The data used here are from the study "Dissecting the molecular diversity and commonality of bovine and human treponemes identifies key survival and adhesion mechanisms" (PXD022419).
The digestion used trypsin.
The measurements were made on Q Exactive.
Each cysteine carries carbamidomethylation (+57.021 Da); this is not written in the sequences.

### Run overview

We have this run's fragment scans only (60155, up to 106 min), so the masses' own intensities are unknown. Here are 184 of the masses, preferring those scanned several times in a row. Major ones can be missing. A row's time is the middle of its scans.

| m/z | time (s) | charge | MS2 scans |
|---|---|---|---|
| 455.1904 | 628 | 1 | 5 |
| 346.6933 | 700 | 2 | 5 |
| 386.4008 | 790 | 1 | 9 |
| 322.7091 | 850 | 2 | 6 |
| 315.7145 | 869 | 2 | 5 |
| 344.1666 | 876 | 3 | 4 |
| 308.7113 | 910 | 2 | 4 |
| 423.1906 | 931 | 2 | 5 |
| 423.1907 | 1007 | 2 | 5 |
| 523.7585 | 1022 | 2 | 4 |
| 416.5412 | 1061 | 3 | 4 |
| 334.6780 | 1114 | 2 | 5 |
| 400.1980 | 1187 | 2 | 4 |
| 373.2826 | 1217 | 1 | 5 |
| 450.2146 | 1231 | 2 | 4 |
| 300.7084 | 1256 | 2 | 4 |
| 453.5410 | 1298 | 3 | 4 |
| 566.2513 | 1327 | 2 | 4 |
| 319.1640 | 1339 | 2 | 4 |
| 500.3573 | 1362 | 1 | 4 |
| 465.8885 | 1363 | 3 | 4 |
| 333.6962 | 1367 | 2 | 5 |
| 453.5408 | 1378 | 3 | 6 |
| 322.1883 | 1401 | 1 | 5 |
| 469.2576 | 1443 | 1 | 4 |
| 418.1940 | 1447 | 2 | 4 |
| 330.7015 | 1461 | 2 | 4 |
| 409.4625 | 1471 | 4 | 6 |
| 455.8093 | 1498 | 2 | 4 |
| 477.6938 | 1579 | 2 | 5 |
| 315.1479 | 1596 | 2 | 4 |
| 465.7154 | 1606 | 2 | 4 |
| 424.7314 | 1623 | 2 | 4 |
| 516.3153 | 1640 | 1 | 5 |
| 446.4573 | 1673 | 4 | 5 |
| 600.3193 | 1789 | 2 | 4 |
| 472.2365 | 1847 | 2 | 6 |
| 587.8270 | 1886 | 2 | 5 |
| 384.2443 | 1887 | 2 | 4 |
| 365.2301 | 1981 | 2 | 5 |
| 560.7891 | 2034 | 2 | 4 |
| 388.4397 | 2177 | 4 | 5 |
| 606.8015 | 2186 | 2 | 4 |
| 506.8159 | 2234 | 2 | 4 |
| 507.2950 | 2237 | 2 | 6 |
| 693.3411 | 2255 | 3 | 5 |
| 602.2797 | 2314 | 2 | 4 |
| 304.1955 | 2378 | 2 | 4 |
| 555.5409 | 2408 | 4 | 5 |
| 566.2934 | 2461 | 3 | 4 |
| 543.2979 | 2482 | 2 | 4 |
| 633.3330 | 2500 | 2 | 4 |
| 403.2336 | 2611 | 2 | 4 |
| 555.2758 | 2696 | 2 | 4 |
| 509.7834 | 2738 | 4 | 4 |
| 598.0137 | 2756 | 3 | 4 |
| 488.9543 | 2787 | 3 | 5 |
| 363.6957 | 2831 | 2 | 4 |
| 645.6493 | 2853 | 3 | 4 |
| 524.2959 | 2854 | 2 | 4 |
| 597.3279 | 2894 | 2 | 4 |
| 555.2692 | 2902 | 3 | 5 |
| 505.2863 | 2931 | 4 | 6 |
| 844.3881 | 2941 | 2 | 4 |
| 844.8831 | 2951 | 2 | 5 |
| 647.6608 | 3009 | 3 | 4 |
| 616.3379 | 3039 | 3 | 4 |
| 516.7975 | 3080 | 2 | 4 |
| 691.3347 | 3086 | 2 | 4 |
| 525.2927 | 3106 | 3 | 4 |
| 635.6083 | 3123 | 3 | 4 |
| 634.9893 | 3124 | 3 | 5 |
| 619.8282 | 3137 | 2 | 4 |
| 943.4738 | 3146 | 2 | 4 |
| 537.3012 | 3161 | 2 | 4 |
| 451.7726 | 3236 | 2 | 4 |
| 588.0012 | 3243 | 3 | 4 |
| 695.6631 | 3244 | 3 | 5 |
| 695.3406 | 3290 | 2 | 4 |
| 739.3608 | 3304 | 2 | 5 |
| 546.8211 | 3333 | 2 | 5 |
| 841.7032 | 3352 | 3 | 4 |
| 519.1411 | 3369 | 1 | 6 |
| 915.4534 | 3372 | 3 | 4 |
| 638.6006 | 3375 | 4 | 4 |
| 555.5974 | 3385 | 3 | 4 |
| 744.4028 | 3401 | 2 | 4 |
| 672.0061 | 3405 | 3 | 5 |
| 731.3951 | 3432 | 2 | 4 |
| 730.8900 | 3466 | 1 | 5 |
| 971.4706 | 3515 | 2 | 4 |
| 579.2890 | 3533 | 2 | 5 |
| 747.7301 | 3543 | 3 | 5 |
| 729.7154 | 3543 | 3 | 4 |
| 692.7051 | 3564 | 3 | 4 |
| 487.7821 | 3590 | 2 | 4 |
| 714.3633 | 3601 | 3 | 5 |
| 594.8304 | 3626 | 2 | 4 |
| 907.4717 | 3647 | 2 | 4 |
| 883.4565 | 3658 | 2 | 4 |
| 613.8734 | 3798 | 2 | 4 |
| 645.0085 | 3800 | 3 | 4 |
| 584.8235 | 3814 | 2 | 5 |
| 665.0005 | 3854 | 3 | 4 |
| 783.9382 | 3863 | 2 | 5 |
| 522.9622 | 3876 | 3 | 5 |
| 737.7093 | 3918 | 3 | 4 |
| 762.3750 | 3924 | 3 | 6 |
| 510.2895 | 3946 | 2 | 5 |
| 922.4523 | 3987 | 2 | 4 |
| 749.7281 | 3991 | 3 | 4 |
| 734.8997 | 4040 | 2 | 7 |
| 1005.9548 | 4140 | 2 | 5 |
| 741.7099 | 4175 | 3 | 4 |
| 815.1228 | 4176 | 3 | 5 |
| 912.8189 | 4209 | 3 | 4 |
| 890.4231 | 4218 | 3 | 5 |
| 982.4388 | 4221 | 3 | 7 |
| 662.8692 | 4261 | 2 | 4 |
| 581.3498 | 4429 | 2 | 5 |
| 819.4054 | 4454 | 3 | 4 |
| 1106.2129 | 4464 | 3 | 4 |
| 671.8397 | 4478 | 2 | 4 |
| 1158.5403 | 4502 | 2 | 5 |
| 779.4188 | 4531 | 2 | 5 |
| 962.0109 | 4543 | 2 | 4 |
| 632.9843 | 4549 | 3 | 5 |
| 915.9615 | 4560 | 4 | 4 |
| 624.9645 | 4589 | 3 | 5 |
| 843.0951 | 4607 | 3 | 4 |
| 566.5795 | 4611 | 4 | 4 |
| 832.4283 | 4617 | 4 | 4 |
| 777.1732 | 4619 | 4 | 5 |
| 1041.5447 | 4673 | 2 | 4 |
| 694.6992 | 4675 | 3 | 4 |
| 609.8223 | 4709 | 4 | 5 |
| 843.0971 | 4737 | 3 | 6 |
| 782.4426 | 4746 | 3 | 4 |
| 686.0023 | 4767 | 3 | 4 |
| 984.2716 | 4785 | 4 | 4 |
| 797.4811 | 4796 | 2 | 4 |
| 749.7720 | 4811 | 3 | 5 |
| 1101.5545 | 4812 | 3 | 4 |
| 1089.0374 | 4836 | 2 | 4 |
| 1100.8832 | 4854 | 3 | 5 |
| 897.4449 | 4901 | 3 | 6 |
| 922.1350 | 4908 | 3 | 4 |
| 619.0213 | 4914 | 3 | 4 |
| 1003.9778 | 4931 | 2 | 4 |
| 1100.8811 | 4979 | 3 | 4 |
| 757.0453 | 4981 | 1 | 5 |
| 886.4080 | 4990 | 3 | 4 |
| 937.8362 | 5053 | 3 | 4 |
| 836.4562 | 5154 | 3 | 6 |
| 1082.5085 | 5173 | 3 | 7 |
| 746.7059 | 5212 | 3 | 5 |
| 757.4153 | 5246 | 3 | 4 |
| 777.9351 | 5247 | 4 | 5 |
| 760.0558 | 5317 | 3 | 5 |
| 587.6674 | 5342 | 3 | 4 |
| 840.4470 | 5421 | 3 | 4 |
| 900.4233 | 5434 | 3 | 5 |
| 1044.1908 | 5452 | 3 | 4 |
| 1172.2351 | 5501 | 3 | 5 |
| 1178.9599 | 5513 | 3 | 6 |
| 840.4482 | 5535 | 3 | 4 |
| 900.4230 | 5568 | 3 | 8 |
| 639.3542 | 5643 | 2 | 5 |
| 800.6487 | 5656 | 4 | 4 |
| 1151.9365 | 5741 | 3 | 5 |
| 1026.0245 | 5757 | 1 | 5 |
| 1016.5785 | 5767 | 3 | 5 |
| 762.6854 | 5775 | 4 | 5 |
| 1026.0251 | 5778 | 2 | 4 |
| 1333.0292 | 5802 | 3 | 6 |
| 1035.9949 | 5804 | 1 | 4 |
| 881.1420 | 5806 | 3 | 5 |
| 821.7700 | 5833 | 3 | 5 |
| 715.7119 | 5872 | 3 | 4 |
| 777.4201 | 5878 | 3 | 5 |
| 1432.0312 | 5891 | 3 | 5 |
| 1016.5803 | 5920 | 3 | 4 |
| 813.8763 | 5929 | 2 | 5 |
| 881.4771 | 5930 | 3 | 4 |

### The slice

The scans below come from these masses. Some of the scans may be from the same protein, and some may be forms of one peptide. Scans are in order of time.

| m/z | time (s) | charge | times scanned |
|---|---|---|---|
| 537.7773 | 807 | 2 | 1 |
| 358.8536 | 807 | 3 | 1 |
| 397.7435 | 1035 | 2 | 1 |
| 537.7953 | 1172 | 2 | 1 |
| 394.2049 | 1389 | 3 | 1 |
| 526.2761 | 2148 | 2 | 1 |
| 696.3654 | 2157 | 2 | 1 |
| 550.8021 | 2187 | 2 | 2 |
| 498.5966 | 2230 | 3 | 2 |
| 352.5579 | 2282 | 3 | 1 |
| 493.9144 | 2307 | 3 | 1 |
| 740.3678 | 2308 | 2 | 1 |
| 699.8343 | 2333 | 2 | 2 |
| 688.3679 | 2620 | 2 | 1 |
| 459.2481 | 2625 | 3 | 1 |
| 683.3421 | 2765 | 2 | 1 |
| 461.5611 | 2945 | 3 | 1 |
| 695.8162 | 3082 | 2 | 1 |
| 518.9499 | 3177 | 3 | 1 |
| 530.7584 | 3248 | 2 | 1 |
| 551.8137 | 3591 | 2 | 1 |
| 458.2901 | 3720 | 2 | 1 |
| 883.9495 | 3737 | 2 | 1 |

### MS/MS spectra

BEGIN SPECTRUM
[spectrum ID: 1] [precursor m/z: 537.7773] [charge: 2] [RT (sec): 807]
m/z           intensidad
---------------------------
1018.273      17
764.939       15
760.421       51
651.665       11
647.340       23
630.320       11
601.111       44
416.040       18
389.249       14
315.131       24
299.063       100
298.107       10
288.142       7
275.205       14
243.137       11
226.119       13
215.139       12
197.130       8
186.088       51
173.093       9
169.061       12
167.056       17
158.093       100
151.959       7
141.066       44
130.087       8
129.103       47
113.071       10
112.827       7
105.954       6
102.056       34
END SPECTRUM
Best candidate: NAELEENKK
Probability: 99%
Lower-ranked matches: -
Peak annotations:
immonium E 102.056
y1-H2O 129.103
y1-NH3 130.087
a2 158.093
b2-NH3 169.061
b2 186.088
int EL-CO 215.139
int EL 243.137
y2 275.205
b3-NH3 298.107
b3 315.131
y3 389.249
y5-NH3 630.320
y5 647.340
y6 760.421

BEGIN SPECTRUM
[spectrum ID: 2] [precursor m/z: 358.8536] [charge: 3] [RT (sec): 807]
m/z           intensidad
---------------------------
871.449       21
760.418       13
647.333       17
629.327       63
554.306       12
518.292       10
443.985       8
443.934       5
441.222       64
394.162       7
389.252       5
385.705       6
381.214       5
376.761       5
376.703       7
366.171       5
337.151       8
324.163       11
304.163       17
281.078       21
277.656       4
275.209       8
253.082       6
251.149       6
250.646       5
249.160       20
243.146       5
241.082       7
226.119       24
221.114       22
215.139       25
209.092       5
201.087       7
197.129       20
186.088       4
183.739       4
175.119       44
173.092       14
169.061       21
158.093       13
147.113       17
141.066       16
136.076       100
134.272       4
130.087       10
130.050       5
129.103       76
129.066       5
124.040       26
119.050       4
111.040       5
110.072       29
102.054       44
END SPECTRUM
Same neutral mass as scan 1, at another charge and at about the same time. Shared peaks include scan 1's b2, y2, y3, y5 and y6.
Best candidate: NAELEENKK
Probability: 99%
Lower-ranked matches: -
Peak annotations:
immonium E 102.054
y1-H2O 129.103
y1-NH3 130.087
y1 147.113
a2 158.093
b2-NH3 169.061
b2 186.088
y4-H2O++ 250.646
y2 275.209
y3 389.252
y4 518.292
y5-H2O 629.327
y5 647.333
y6 760.418
y7-H2O 871.449

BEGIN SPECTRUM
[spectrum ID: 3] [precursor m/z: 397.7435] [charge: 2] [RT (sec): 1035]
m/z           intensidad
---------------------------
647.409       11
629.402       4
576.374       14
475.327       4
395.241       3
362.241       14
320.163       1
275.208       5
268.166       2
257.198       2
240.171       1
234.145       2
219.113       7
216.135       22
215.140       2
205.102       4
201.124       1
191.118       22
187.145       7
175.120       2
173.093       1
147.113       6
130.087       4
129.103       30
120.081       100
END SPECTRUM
Best candidate: FATISKK
Probability: 99%
Lower-ranked matches: -
Peak annotations:
immonium F 120.081
y1-H2O 129.103
y1-NH3 130.087
y1 147.113
int AT 173.093
int TI-CO 187.145
a2 191.118
int IS 201.124
int TI 215.140
int SK 216.135
b2 219.113
y2-H2O 257.198
y2 275.208
b3 320.163
y3 362.241
y4 475.327
y5 576.374
y6-H2O 629.402
y6 647.409

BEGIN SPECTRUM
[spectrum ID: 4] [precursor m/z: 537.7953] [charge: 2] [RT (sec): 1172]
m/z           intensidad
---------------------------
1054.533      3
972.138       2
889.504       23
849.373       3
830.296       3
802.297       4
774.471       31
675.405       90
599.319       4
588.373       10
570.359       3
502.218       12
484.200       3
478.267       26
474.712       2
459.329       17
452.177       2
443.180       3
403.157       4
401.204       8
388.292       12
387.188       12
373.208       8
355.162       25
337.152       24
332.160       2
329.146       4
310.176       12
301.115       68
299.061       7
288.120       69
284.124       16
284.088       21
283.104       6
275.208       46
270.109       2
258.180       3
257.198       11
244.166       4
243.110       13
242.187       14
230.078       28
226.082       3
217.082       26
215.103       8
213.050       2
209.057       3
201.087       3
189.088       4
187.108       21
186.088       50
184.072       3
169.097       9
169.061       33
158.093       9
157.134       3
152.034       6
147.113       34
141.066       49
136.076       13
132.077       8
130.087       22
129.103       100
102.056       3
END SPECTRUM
Best candidate: ANDVSEAIKK
Probability: 99%
Lower-ranked matches: -
Peak annotations:
immonium E 102.056
y1-H2O 129.103
y1-NH3 130.087
y1 147.113
a2 158.093
b2-NH3 169.061
int VS-H2O 169.097
b2 186.088
int VS 187.108
int SE-CO 189.088
int EA 201.087
int DV 215.103
int SE 217.082
int ND 230.078
int IK 242.187
y2-H2O 257.198
y2-NH3 258.180
int SEA-H2O 270.109
y2 275.208
b3-H2O 283.104
b3-NH3 284.088
int SEA 288.120
b3 301.115
int NDV 329.146
int VSEA 387.188
y3 388.292
int SEAI 401.204
y4 459.329
y5-H2O 570.359
y5 588.373
y6 675.405
y7 774.471
y8 889.504

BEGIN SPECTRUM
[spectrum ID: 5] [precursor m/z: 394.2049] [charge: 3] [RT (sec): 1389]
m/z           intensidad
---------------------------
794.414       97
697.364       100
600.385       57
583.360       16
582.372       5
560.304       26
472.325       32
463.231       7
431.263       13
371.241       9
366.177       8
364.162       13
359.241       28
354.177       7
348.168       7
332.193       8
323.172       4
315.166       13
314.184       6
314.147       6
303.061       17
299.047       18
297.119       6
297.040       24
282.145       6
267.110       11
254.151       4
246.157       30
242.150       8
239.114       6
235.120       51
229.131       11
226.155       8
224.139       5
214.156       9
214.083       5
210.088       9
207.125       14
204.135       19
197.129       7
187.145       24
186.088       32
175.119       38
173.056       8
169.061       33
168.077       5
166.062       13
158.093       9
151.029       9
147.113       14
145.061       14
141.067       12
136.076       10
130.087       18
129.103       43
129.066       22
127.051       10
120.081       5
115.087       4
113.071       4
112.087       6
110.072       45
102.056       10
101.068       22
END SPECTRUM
Best candidate: DGTIPHEVQGK
Probability: 99%
Lower-ranked matches: -
Peak annotations:
immonium E 102.056
immonium H 110.072
y1-H2O 129.103
y1-NH3 130.087
a2 145.061
y1 147.113
b2 173.056
y2 204.135
y3-H2O 314.184
y3-NH3 315.166
y3 332.193
int HEV-H2O 348.168
int PHE 364.162
int HEV 366.177
y4 431.263
int PHEV 463.231
y5 560.304
y6 697.364
y7 794.414
Probable second peptide in the scan: GQQLIAR [z=2] - y1 175.119, b2 186.088, y2 246.157, b3 314.147, y3 359.241, y4 472.325, y5 600.385

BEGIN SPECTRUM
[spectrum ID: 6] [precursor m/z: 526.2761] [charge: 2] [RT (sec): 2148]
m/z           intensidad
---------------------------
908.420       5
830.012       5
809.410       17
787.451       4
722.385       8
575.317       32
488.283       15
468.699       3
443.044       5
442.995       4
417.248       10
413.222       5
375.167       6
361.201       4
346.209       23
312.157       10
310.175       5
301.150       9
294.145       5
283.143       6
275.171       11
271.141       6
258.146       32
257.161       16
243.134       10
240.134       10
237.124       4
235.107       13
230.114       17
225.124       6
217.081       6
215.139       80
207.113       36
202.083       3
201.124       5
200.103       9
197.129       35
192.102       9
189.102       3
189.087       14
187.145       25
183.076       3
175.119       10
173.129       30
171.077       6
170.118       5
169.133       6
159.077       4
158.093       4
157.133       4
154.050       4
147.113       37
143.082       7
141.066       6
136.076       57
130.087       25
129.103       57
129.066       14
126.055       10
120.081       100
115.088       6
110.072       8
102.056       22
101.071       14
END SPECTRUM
Best candidate: ELSFSAAAQK
Probability: 99%
Lower-ranked matches: -
Peak annotations:
immonium Q 101.071
a1 102.056
int AA-CO 115.088
immonium F 120.081
y1-H2O 129.103
y1-NH3 130.087
int SA-H2O 141.066
int AA 143.082
y1 147.113
int SA 159.077
int LS-CO 173.129
int AQ 200.103
int LS 201.124
int SF-CO 207.113
a2 215.139
b2-H2O 225.124
int SAA 230.114
int SF 235.107
b2 243.134
y2-H2O 257.161
y2-NH3 258.146
int AAQ 271.141
y2 275.171
int SAAA 301.150
b3-H2O 312.157
y3 346.209
y4 417.248
y5 488.283
y6 575.317
y7 722.385
y8 809.410

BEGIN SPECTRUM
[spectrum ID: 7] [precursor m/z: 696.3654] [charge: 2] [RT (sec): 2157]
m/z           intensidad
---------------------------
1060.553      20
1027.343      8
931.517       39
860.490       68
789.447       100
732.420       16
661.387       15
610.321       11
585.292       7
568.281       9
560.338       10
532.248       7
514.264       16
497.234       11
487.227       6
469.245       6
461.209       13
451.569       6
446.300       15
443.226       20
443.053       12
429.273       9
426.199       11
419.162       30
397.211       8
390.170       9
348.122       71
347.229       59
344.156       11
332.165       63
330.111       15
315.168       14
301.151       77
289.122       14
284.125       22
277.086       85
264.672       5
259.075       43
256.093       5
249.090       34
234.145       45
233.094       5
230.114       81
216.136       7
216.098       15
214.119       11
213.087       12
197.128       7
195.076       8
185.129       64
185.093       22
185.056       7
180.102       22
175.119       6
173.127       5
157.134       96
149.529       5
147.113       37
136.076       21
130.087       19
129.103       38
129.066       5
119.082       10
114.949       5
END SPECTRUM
Best candidate: AIM[Oxidation]EAAGATNVLSK
Probability: 99%
Lower-ranked matches: -
Peak annotations:
int AG 129.066
y1-H2O 129.103
y1-NH3 130.087
y1 147.113
a2 157.134
b2 185.129
int NV 214.119
int TN 216.098
y2-H2O 216.136
int GAT 230.114
y2 234.145
int M[Oxidation]E-CO 249.090
int M[Oxidation]E-H2O 259.075
int M[Oxidation]E 277.086
int AGAT 301.151
int TNV 315.168
int M[Oxidation]EA-H2O 330.111
b3 332.165
int GATN 344.156
y3 347.229
int M[Oxidation]EA 348.122
int IM[Oxidation]E 390.170
b4-CH4SO 397.211
int M[Oxidation]EAA 419.162
y4-NH3 429.273
y4 446.300
b4 461.209
b5 532.248
y5 560.338
y6 661.387
y7 732.420
y8 789.447
y9 860.490
y10 931.517
y11 1060.553

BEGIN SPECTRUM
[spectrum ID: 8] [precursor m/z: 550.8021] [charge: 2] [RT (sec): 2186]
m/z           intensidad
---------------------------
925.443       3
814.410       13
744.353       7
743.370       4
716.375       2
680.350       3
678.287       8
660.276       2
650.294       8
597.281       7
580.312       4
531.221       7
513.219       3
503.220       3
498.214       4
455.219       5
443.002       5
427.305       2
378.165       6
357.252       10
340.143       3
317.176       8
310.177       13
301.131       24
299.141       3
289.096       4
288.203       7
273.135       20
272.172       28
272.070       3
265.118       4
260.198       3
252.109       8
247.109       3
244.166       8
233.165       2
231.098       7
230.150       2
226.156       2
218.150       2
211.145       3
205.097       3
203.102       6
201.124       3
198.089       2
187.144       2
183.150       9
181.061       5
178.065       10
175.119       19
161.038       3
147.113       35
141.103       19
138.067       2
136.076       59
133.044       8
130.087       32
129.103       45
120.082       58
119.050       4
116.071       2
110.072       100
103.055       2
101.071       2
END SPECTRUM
Best candidate: HNM[Oxidation]VVFPLK
Probability: 99%
Lower-ranked matches: -
Peak annotations:
immonium H 110.072
immonium F 120.082
y1-H2O 129.103
y1-NH3 130.087
y1 147.113
b2 252.109
y2 260.198
b5++ 299.141
y3 357.252
b4 498.214
b5 597.281
b6-CH4SO 680.350
b6 744.353

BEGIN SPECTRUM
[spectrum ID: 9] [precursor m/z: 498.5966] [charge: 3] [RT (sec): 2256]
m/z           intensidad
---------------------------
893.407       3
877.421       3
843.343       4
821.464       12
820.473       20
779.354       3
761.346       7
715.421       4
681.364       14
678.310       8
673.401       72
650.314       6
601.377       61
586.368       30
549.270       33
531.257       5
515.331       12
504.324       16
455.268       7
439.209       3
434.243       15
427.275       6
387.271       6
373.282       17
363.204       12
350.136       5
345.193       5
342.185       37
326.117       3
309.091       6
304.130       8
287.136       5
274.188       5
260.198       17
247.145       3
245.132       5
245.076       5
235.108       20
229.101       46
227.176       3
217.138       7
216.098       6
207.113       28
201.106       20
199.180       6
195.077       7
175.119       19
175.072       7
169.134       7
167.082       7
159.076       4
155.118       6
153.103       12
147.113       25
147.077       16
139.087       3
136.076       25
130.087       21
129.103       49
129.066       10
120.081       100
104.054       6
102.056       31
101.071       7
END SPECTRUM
Best candidate: KAYADETNPMLLK
Probability: 99%
Lower-ranked matches: -
Peak annotations:
immonium E 102.056
immonium M 104.054
y1-H2O 129.103
y1-NH3 130.087
immonium Y 136.076
y1 147.113
y2 260.198
int PML 342.185
b3-H2O 345.193
int YAD 350.136
b3 363.204
y3 373.282
b4 434.243
int PMLL 455.268
y4 504.324
b5-H2O 531.257
b5 549.270
y5 601.377
a6 650.314
b6 678.310
y6 715.421
b7-H2O 761.346
b7 779.354
b8 893.407
Probable second peptide in the scan: SSFSAQLVR [z=2] - b2 175.072, y1 175.119, y2 274.188, y3 387.271, y4 515.331, y5 586.368, y6 673.401, y7 820.473

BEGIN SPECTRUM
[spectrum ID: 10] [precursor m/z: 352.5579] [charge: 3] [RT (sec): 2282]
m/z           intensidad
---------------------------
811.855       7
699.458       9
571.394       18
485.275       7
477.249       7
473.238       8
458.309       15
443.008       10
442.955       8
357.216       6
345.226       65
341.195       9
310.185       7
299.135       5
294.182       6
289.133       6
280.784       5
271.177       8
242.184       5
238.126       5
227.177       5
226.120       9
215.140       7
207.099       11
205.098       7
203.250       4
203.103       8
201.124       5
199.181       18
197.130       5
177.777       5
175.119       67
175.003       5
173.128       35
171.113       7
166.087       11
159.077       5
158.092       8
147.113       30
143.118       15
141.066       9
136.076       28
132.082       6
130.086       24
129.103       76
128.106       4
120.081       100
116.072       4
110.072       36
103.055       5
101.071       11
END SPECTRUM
Best candidate: LDKQLLGIR
Probability: 99%
Lower-ranked matches: -
Peak annotations:
immonium Q 101.071
y1-NH3 158.092
y1 175.119
a2 201.124
y2-NH3 271.177
y3 345.226
b3 357.216
y4 458.309
b4 485.275
y5 571.394
y6 699.458

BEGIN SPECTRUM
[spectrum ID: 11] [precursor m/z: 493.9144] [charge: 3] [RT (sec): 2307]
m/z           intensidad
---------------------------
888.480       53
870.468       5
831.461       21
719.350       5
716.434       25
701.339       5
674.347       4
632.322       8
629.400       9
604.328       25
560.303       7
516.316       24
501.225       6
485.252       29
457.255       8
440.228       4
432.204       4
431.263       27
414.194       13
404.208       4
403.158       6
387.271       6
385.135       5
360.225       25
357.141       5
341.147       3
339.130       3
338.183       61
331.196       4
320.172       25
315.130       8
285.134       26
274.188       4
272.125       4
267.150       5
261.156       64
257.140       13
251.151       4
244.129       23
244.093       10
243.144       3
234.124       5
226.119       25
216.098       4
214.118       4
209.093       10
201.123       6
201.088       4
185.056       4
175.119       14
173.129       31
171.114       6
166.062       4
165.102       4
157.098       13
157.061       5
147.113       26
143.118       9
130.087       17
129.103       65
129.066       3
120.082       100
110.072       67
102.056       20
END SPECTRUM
Best candidate: SIHFFSSNEAVNK
Probability: 99%
Lower-ranked matches: -
Peak annotations:
immonium E 102.056
immonium H 110.072
immonium F 120.082
y1-H2O 129.103
y1-NH3 130.087
int AV-CO 143.118
y1 147.113
int AV 171.114
a2 173.129
int EA 201.088
b2 201.123
int VN 214.118
int NE-CO 216.098
b4-H2O++ 234.124
y2-H2O 243.144
int NE 244.093
y2-NH3 244.129
int IH 251.151
int HF-CO 257.140
y2 261.156
int HF 285.134
int NEA 315.130
b3-H2O 320.172
b3 338.183
y3 360.225
y4 431.263
int HFF 432.204
a4 457.255
b4 485.252
y5 560.303
a5 604.328
b5 632.322
y6 674.347
b6-H2O 701.339
b6 719.350

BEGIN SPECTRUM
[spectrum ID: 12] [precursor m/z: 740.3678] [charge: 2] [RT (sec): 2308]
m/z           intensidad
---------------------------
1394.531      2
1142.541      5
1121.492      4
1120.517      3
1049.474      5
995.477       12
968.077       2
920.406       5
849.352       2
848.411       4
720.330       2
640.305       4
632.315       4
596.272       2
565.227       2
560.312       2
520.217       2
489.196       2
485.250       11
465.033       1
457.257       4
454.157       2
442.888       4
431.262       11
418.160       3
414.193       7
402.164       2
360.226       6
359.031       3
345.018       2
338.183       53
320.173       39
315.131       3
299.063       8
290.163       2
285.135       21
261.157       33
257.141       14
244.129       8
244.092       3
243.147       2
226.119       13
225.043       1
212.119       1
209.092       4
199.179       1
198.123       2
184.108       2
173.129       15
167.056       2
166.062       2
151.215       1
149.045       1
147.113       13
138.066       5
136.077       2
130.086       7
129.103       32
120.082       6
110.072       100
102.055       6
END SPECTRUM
Same neutral mass as scan 11, in a different charge state and at about the same time. The peaks in common include scan 11's b3, b4, b5, y1, y2, y3, y4 and y5.
Best candidate: SIHFFSSNEAVNK
Probability: 99%
Lower-ranked matches: -
Peak annotations:
immonium E 102.055
immonium H 110.072
immonium F 120.082
y1-H2O 129.103
y1-NH3 130.086
y1 147.113
a2 173.129
y2-H2O 243.147
int NE 244.092
y2-NH3 244.129
int HF-CO 257.141
y2 261.157
int HF 285.135
int NEA 315.131
b3-H2O 320.173
b3 338.183
y3 360.226
int SNEA 402.164
int SSNE 418.160
y4 431.262
a4 457.257
b4 485.250
y5 560.312
b5 632.315
y11++ 640.305
y8 848.411
y9 995.477
b9 1049.474
b10 1120.517
y10 1142.541

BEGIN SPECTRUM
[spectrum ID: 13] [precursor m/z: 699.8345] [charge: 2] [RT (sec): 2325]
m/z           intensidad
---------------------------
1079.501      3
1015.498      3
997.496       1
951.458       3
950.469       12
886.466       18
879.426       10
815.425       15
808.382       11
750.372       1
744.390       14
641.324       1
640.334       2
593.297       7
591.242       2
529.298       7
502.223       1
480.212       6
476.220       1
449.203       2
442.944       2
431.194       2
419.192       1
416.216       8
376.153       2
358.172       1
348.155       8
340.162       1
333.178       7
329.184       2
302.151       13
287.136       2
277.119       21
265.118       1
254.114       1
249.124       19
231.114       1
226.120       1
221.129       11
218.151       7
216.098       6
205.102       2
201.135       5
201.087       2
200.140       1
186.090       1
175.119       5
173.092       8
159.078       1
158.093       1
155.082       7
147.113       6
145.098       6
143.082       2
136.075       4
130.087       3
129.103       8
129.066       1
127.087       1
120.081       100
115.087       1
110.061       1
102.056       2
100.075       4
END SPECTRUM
Best candidate: ATFEAASQLM[Oxidation]DAK
Probability: 99%
Lower-ranked matches: -
Peak annotations:
immonium E 102.056
int AA-CO 115.087
immonium F 120.081
y1-H2O 129.103
y1-NH3 130.087
int AA 143.082
a2 145.098
y1 147.113
b2-H2O 155.082
int AS 159.078
b2 173.092
y2-H2O 200.140
int EA 201.087
int SQ 216.098
y2 218.151
int TF-CO 221.129
int TF-H2O 231.114
int TF 249.124
int FE 277.119
int ASQ 287.136
b3-H2O 302.151
int SQL 329.184
y3 333.178
int FEA 348.155
int AASQ 358.172
int LM[Oxidation]D 376.153
y4-CH4SO 416.216
int FEAA 419.192
b4-H2O 431.194
b4 449.203
int SQLM[Oxidation] 476.220
y4 480.212
y5-CH4SO 529.298
y5 593.297
y7-CH4SO 744.390
y7 808.382
y8-CH4SO 815.425
y8 879.426
y9-CH4SO 886.466
y9 950.469
y10 1079.501

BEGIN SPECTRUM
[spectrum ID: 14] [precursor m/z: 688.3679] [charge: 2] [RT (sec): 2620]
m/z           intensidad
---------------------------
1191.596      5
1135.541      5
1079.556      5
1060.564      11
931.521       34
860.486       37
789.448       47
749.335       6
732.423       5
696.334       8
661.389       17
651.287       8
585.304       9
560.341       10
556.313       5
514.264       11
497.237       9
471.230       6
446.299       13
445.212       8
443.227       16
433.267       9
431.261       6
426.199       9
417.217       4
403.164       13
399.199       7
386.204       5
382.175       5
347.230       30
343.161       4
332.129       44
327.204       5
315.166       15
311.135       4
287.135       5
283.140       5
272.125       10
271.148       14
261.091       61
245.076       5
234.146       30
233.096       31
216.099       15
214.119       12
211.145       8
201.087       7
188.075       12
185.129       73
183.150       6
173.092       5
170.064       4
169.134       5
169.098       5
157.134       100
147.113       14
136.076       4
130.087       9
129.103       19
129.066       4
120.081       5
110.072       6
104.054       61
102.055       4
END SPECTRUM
Compared with scan 7, the neutral mass is about 16.00 Da lighter. The peaks in common include scan 7's y4, y5, y6, y7, y8, y9, y10 and y11. Shifted by that mass: scan 7's b4 to 445.212.
Best candidate: AIMEAAGATNVLSK
Probability: 99%
Lower-ranked matches: -
Peak annotations:
immonium E 102.055
immonium M 104.054
int AG 129.066
y1-H2O 129.103
y1-NH3 130.087
y1 147.113
a2 157.134
int AT 173.092
b2 185.129
int EA 201.087
int NV 214.119
int TN 216.099
int ME-CO 233.096
y2 234.146
int ME 261.091
int EAA 272.125
int ATN 287.135
int TNV 315.166
int NVL 327.204
int MEA 332.129
y3 347.230
int ATNV 386.204
int MEAA 403.164
a4 417.217
b4 445.212
y4 446.299
y5 560.341
y6 661.389
y7 732.423
y8 789.448
y9 860.486
y10 931.521
y11 1060.564
y12 1191.596

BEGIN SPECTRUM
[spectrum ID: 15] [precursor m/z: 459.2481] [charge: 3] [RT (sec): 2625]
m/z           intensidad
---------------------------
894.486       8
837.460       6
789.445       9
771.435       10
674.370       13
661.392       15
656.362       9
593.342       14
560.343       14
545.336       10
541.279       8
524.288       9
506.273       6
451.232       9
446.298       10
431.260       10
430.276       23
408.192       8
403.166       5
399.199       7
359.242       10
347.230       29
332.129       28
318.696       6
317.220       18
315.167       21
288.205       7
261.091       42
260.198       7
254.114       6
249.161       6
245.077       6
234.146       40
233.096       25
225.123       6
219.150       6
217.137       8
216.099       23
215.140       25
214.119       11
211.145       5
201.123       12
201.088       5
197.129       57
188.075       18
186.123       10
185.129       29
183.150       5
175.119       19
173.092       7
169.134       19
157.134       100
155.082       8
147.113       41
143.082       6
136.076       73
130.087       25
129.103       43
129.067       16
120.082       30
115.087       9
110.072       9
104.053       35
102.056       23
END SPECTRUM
Same neutral mass as scan 14, at another charge and at about the same time. Recurring here: that scan's b2, y1, y2, y3, y4, y5, y6 and y8.
Best candidate: AIMEAAGATNVLSK
Probability: 99%
Lower-ranked matches: -
Peak annotations:
immonium E 102.056
immonium M 104.053
y1-H2O 129.103
y1-NH3 130.087
y1 147.113
a2 157.134
b2 185.129
y4-NH3++ 215.140
y2 234.146
int TNV 315.167
int MEA 332.129
y3 347.230
int MEAA 403.166
y4 446.298
y5 560.343
y6 661.392
y8-H2O 771.435
y8 789.445

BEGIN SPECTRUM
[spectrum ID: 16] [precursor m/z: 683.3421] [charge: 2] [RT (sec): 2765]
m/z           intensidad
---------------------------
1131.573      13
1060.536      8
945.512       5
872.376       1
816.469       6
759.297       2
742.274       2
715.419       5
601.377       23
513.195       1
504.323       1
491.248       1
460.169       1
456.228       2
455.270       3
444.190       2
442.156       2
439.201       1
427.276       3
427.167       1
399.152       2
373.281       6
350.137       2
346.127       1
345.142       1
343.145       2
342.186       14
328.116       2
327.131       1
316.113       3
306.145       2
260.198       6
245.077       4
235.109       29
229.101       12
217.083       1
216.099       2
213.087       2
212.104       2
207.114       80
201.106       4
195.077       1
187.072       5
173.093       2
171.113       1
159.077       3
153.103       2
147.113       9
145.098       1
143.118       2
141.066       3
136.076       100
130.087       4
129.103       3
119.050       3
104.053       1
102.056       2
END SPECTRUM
Relative to scan 9, the neutral mass is about 128.10 Da lighter. The peaks in common include scan 9's y1, y2, y3, y4, y5 and y6. Shifted by that mass: that scan's b3 to 235.109 (b2 here), b4 to 306.145 (b3 here).
Best candidate: AYADETNPMLLK
Probability: 99%
Lower-ranked matches: -
Peak annotations:
immonium E 102.056
immonium M 104.053
y1-H2O 129.103
y1-NH3 130.087
immonium Y 136.076
y1 147.113
int AD-CO 159.077
int AD 187.072
int PM-CO 201.106
a2 207.114
int NP 212.104
int TN 216.099
int DE-CO 217.083
int PM 229.101
b2 235.109
int DE 245.077
y2 260.198
b3 306.145
int ADE 316.113
int ETN-H2O 327.131
int DET-H2O 328.116
int PML 342.186
int NPM 343.145
int ETN 345.142
int DET 346.127
int YAD 350.137
y3 373.281
int TNPM 444.190
int PMLL 455.270
int NPML 456.228
int DETN 460.169
y4 504.323
y5 601.377
y6 715.419
y7 816.469
y8 945.512
y9 1060.536
y10 1131.573

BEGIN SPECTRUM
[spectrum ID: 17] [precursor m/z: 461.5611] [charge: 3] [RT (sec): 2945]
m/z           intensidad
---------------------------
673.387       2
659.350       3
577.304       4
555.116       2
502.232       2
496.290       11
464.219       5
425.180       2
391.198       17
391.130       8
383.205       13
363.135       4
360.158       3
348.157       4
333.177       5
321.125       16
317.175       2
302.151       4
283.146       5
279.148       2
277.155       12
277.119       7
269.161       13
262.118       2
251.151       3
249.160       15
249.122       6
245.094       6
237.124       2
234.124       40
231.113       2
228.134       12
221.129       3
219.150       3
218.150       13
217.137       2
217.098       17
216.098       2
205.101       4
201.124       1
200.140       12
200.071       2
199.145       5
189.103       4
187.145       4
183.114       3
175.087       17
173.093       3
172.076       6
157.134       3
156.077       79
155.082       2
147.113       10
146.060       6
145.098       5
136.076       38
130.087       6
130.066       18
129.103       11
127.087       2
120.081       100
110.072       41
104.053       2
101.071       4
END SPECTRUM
Relative to scan 13, the neutral mass is about 15.99 Da lighter. Shared peaks include that scan's b2, y1, y2 and y3. Shifted by that mass: that scan's y4 to 464.219, y5 to 577.304.
Best candidate: ATFEAASQLMDAK
Probability: 99%
Lower-ranked matches: -
Peak annotations:
immonium Q 101.071
immonium M 104.053
immonium F 120.081
y1-H2O 129.103
y1-NH3 130.087
a2 145.098
y1 147.113
b2-H2O 155.082
b2 173.093
y2-H2O 200.140
y2-NH3 201.124
y2 218.150
b3-H2O 302.151
y3 333.177
int FEA 348.157
int LMD 360.158
y4 464.219
b5-H2O 502.232
y5 577.304

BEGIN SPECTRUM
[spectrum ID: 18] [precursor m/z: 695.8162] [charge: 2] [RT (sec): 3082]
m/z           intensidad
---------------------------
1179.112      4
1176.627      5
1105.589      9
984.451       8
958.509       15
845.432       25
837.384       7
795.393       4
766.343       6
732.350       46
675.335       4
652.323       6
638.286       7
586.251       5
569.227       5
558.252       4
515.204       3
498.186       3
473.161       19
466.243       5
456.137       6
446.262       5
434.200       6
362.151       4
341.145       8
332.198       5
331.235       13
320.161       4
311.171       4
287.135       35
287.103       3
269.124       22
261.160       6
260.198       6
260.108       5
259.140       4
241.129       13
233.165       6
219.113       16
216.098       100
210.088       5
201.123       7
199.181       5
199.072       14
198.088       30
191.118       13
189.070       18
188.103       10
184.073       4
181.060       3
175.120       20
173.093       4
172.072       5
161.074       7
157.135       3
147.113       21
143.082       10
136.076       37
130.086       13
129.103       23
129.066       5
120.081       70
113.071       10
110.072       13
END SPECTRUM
Best candidate: GMAFFAQGDYQR
Probability: 99%
Lower-ranked matches: -
Peak annotations:
immonium F 120.081
immonium Y 136.076
a2 161.074
y1 175.120
b2 189.070
b3 260.108
y3 466.243
y5 638.286
y6 766.343
y7 837.384
y8 984.451
Probable second peptide in the scan: NTAFLIGNDDAIK [z=2] - y1 147.113, b2 216.098, y2 260.198, b3 287.135, y3 331.235, b4 434.200, y4 446.262, y6 675.335, y7 732.350, y8 845.432, y10 1105.589, y11 1176.627

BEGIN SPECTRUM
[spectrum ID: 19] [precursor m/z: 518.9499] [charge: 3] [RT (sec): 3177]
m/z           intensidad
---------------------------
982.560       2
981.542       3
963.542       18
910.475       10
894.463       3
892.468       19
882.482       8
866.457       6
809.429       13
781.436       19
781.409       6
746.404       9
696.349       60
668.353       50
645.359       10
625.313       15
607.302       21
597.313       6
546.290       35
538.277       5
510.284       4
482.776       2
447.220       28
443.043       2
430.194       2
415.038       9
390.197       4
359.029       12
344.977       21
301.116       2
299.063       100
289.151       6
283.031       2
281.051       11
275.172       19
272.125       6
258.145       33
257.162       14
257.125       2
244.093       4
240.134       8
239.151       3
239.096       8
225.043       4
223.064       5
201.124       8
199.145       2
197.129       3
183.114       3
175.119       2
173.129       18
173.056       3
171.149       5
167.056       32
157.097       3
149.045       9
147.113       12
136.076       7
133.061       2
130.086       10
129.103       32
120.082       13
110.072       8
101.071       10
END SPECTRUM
Best candidate: RFSFSALTVVGDQK
Probability: 99%
Lower-ranked matches: -
Peak annotations:
immonium Q 101.071
immonium F 120.082
y1-H2O 129.103
y1-NH3 130.086
y1 147.113
y2-H2O 257.162
y2-NH3 258.145
int VGD 272.125
y2 275.172
int GDQ 301.116
y3 390.197
y4-NH3 430.194
y4 447.220
a4 510.284
b4 538.277
y5 546.290
a5 597.313
b5-H2O 607.302
b5 625.313
y6 645.359
a6 668.353
b6 696.349
y7 746.404
a7 781.436
b7 809.429
a8 882.482
b8-H2O 892.468
b8 910.475

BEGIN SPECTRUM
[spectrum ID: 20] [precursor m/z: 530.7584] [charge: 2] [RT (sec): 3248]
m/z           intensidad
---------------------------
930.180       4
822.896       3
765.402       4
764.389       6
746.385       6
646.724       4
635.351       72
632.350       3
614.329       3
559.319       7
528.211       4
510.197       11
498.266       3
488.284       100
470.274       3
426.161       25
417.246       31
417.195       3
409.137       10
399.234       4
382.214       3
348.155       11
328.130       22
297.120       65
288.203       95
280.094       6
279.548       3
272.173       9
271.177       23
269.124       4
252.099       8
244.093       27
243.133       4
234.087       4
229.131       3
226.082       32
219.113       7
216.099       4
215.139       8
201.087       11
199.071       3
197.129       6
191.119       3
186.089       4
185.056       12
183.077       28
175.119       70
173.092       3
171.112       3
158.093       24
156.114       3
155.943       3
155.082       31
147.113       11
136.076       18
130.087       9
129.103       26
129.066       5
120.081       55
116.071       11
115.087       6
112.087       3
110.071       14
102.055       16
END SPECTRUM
Best candidate: [Gln->pyro-Glu]-QANEFAELR
Probability: 99%
Lower-ranked matches: -
Peak annotations:
immonium E 102.055
immonium R-NH3 112.087
immonium F 120.081
a2 155.082
y1-NH3 158.093
int AE-CO 173.092
y1 175.119
b2 183.077
int AN 186.089
int FA-CO 191.119
int AE 201.087
int EL-CO 215.139
int NE-CO 216.099
int FA 219.113
int NE-H2O 226.082
int EL 243.133
int NE 244.093
a3 269.124
y2-NH3 271.177
b3-NH3 280.094
y2 288.203
b3 297.120
int EFA 348.155
y3-H2O 399.234
b4-NH3 409.137
y3 417.246
b4 426.161
y4-H2O 470.274
y4 488.284
y5 635.351
y6-H2O 746.385
y6 764.389

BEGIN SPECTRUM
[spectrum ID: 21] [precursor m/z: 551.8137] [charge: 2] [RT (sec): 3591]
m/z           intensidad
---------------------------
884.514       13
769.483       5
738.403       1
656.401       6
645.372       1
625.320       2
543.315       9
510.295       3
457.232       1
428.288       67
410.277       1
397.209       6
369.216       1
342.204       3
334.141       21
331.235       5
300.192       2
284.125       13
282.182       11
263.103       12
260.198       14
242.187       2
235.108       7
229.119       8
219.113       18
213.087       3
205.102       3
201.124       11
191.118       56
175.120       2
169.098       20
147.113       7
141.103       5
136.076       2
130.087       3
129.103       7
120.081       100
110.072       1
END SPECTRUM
Best candidate: AFDLIDPALK
Probability: 99%
Lower-ranked matches: -
Peak annotations:
immonium F 120.081
y1-H2O 129.103
y1-NH3 130.087
int PA-CO 141.103
y1 147.113
int PA 169.098
a2 191.118
int DL-CO 201.124
int DP 213.087
b2 219.113
int DL 229.119
int FD-CO 235.108
y2-H2O 242.187
y2 260.198
int FD 263.103
int PAL 282.182
int DPA 284.125
y3 331.235
b3 334.141
int DLI 342.204
int IDPA 397.209
y4-H2O 410.277
y4 428.288
int DLID 457.232
y5 543.315
y6 656.401
y7 769.483
y8 884.514

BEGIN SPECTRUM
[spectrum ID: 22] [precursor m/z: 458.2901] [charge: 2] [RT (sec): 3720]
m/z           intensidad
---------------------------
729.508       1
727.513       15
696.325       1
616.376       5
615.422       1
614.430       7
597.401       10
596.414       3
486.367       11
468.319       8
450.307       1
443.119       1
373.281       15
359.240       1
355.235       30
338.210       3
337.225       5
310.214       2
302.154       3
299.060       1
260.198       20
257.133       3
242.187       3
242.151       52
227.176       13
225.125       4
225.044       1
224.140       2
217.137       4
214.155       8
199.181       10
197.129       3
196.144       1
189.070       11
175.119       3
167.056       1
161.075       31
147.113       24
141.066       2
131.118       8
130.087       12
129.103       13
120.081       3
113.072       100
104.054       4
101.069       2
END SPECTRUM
Best candidate: GMLQILLK
Probability: 99%
Lower-ranked matches: -
Peak annotations:
immonium M 104.054
y1-H2O 129.103
y1-NH3 130.087
y1 147.113
a2 161.075
b2 189.070
y2-H2O 242.187
y2 260.198
b3 302.154
int LQI 355.235
y3 373.281
int LQIL 468.319
y4 486.367
y5-NH3 597.401
y5 614.430
y6 727.513

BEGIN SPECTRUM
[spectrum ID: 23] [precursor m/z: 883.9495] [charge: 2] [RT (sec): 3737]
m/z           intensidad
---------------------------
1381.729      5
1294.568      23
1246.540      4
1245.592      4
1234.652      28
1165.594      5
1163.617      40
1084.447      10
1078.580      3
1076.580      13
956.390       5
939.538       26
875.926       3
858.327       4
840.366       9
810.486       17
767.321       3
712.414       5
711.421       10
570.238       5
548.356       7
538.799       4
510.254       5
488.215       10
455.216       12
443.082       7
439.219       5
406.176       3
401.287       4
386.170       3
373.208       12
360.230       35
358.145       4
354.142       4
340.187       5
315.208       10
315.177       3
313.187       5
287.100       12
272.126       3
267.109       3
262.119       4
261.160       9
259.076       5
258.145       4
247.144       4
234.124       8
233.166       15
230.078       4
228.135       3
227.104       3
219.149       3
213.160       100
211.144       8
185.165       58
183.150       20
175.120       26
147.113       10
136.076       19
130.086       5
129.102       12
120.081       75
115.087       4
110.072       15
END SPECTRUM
Best candidate: VGDNFASHEVYFLLR
Probability: 99%
Lower-ranked matches: -
Peak annotations:
immonium H 110.072
immonium F 120.081
a2 129.102
immonium Y 136.076
y1 175.120
b3 272.126
int GDN 287.100
int SHE 354.142
b4 386.170
y3 401.287
b8-NH3++ 406.176
y8++ 538.799
y4 548.356
y5 711.421
y6 810.486
y7 939.538
y8 1076.580
y9 1163.617
y10 1234.652
y11 1381.729

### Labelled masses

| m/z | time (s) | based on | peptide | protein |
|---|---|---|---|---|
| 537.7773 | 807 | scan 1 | NAELEENKK | Pyruvate, phosphate dikinase (A0AAE6IU69) |
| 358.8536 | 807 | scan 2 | NAELEENKK | Pyruvate, phosphate dikinase (A0AAE6IU69) |
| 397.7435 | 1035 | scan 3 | FATISKK | Pyruvate, phosphate dikinase (A0AAE6IU69) |
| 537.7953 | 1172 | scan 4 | ANDVSEAIKK | rpsE |
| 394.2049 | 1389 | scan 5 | DGTIPHEVQGK | rpsE |
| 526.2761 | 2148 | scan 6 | ELSFSAAAQK | Branched-chain amino acid ABC transporter permease (A0A0B7GWK1) |
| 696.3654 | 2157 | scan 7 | AIM[Oxidation]EAAGATNVLSK | rpsE |
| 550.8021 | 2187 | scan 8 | HNM[Oxidation]VVFPLK | rpsE |
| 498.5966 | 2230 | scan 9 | KAYADETNPMLLK | Pyruvate, phosphate dikinase (A0AAE6IU69) |
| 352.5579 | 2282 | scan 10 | LDKQLLGIR | Pyruvate, phosphate dikinase (A0AAE6IU69) |
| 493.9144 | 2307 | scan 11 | SIHFFSSNEAVNK | Pyruvate, phosphate dikinase (A0AAE6IU69) |
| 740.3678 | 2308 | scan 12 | SIHFFSSNEAVNK | Pyruvate, phosphate dikinase (A0AAE6IU69) |
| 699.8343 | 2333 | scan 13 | ATFEAASQLM[Oxidation]DAK | rpsE |
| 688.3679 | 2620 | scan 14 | AIMEAAGATNVLSK | rpsE |
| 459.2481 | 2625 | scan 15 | AIMEAAGATNVLSK | rpsE |
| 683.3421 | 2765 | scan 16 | AYADETNPMLLK | Pyruvate, phosphate dikinase (A0AAE6IU69) |
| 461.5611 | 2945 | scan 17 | ATFEAASQLMDAK | rpsE |
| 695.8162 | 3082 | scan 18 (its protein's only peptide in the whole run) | GMAFFAQGDYQR | (P)ppGpp synthetase (A0A0B7GXH4) (rests on one peptide) |
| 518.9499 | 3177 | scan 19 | RFSFSALTVVGDQK | rpsE |
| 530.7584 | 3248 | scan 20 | [Gln->pyro-Glu]-QANEFAELR | Pyruvate, phosphate dikinase (A0AAE6IU69) |
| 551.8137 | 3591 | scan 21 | AFDLIDPALK | Pyruvate, phosphate dikinase (A0AAE6IU69) |
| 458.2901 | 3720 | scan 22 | GMLQILLK | Pyruvate, phosphate dikinase (A0AAE6IU69) |
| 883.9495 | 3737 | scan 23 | VGDNFASHEVYFLLR | Pyruvate, phosphate dikinase (A0AAE6IU69) |

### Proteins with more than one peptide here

- Scans 1, 2, 3, 9, 10, 11, 12, 16, 20, 21, 22 and 23: 10 peptides of Pyruvate, phosphate dikinase (FUT82_10535, A0AAE6IU69, Treponema phagedenis). These scans cover residues 6-18, 20-28, 31-39, 72-90 and 122-163 of its 912 residues.
- Scans 4, 5, 7, 8, 13, 14, 15, 17 and 19: 6 peptides of Small ribosomal subunit protein uS5 (rpsE, A0AAE6M9H1, Treponema phagedenis). These scans cover residues 36-49, 59-68, 75-94, 119-132 and 145-157 of its 172 residues.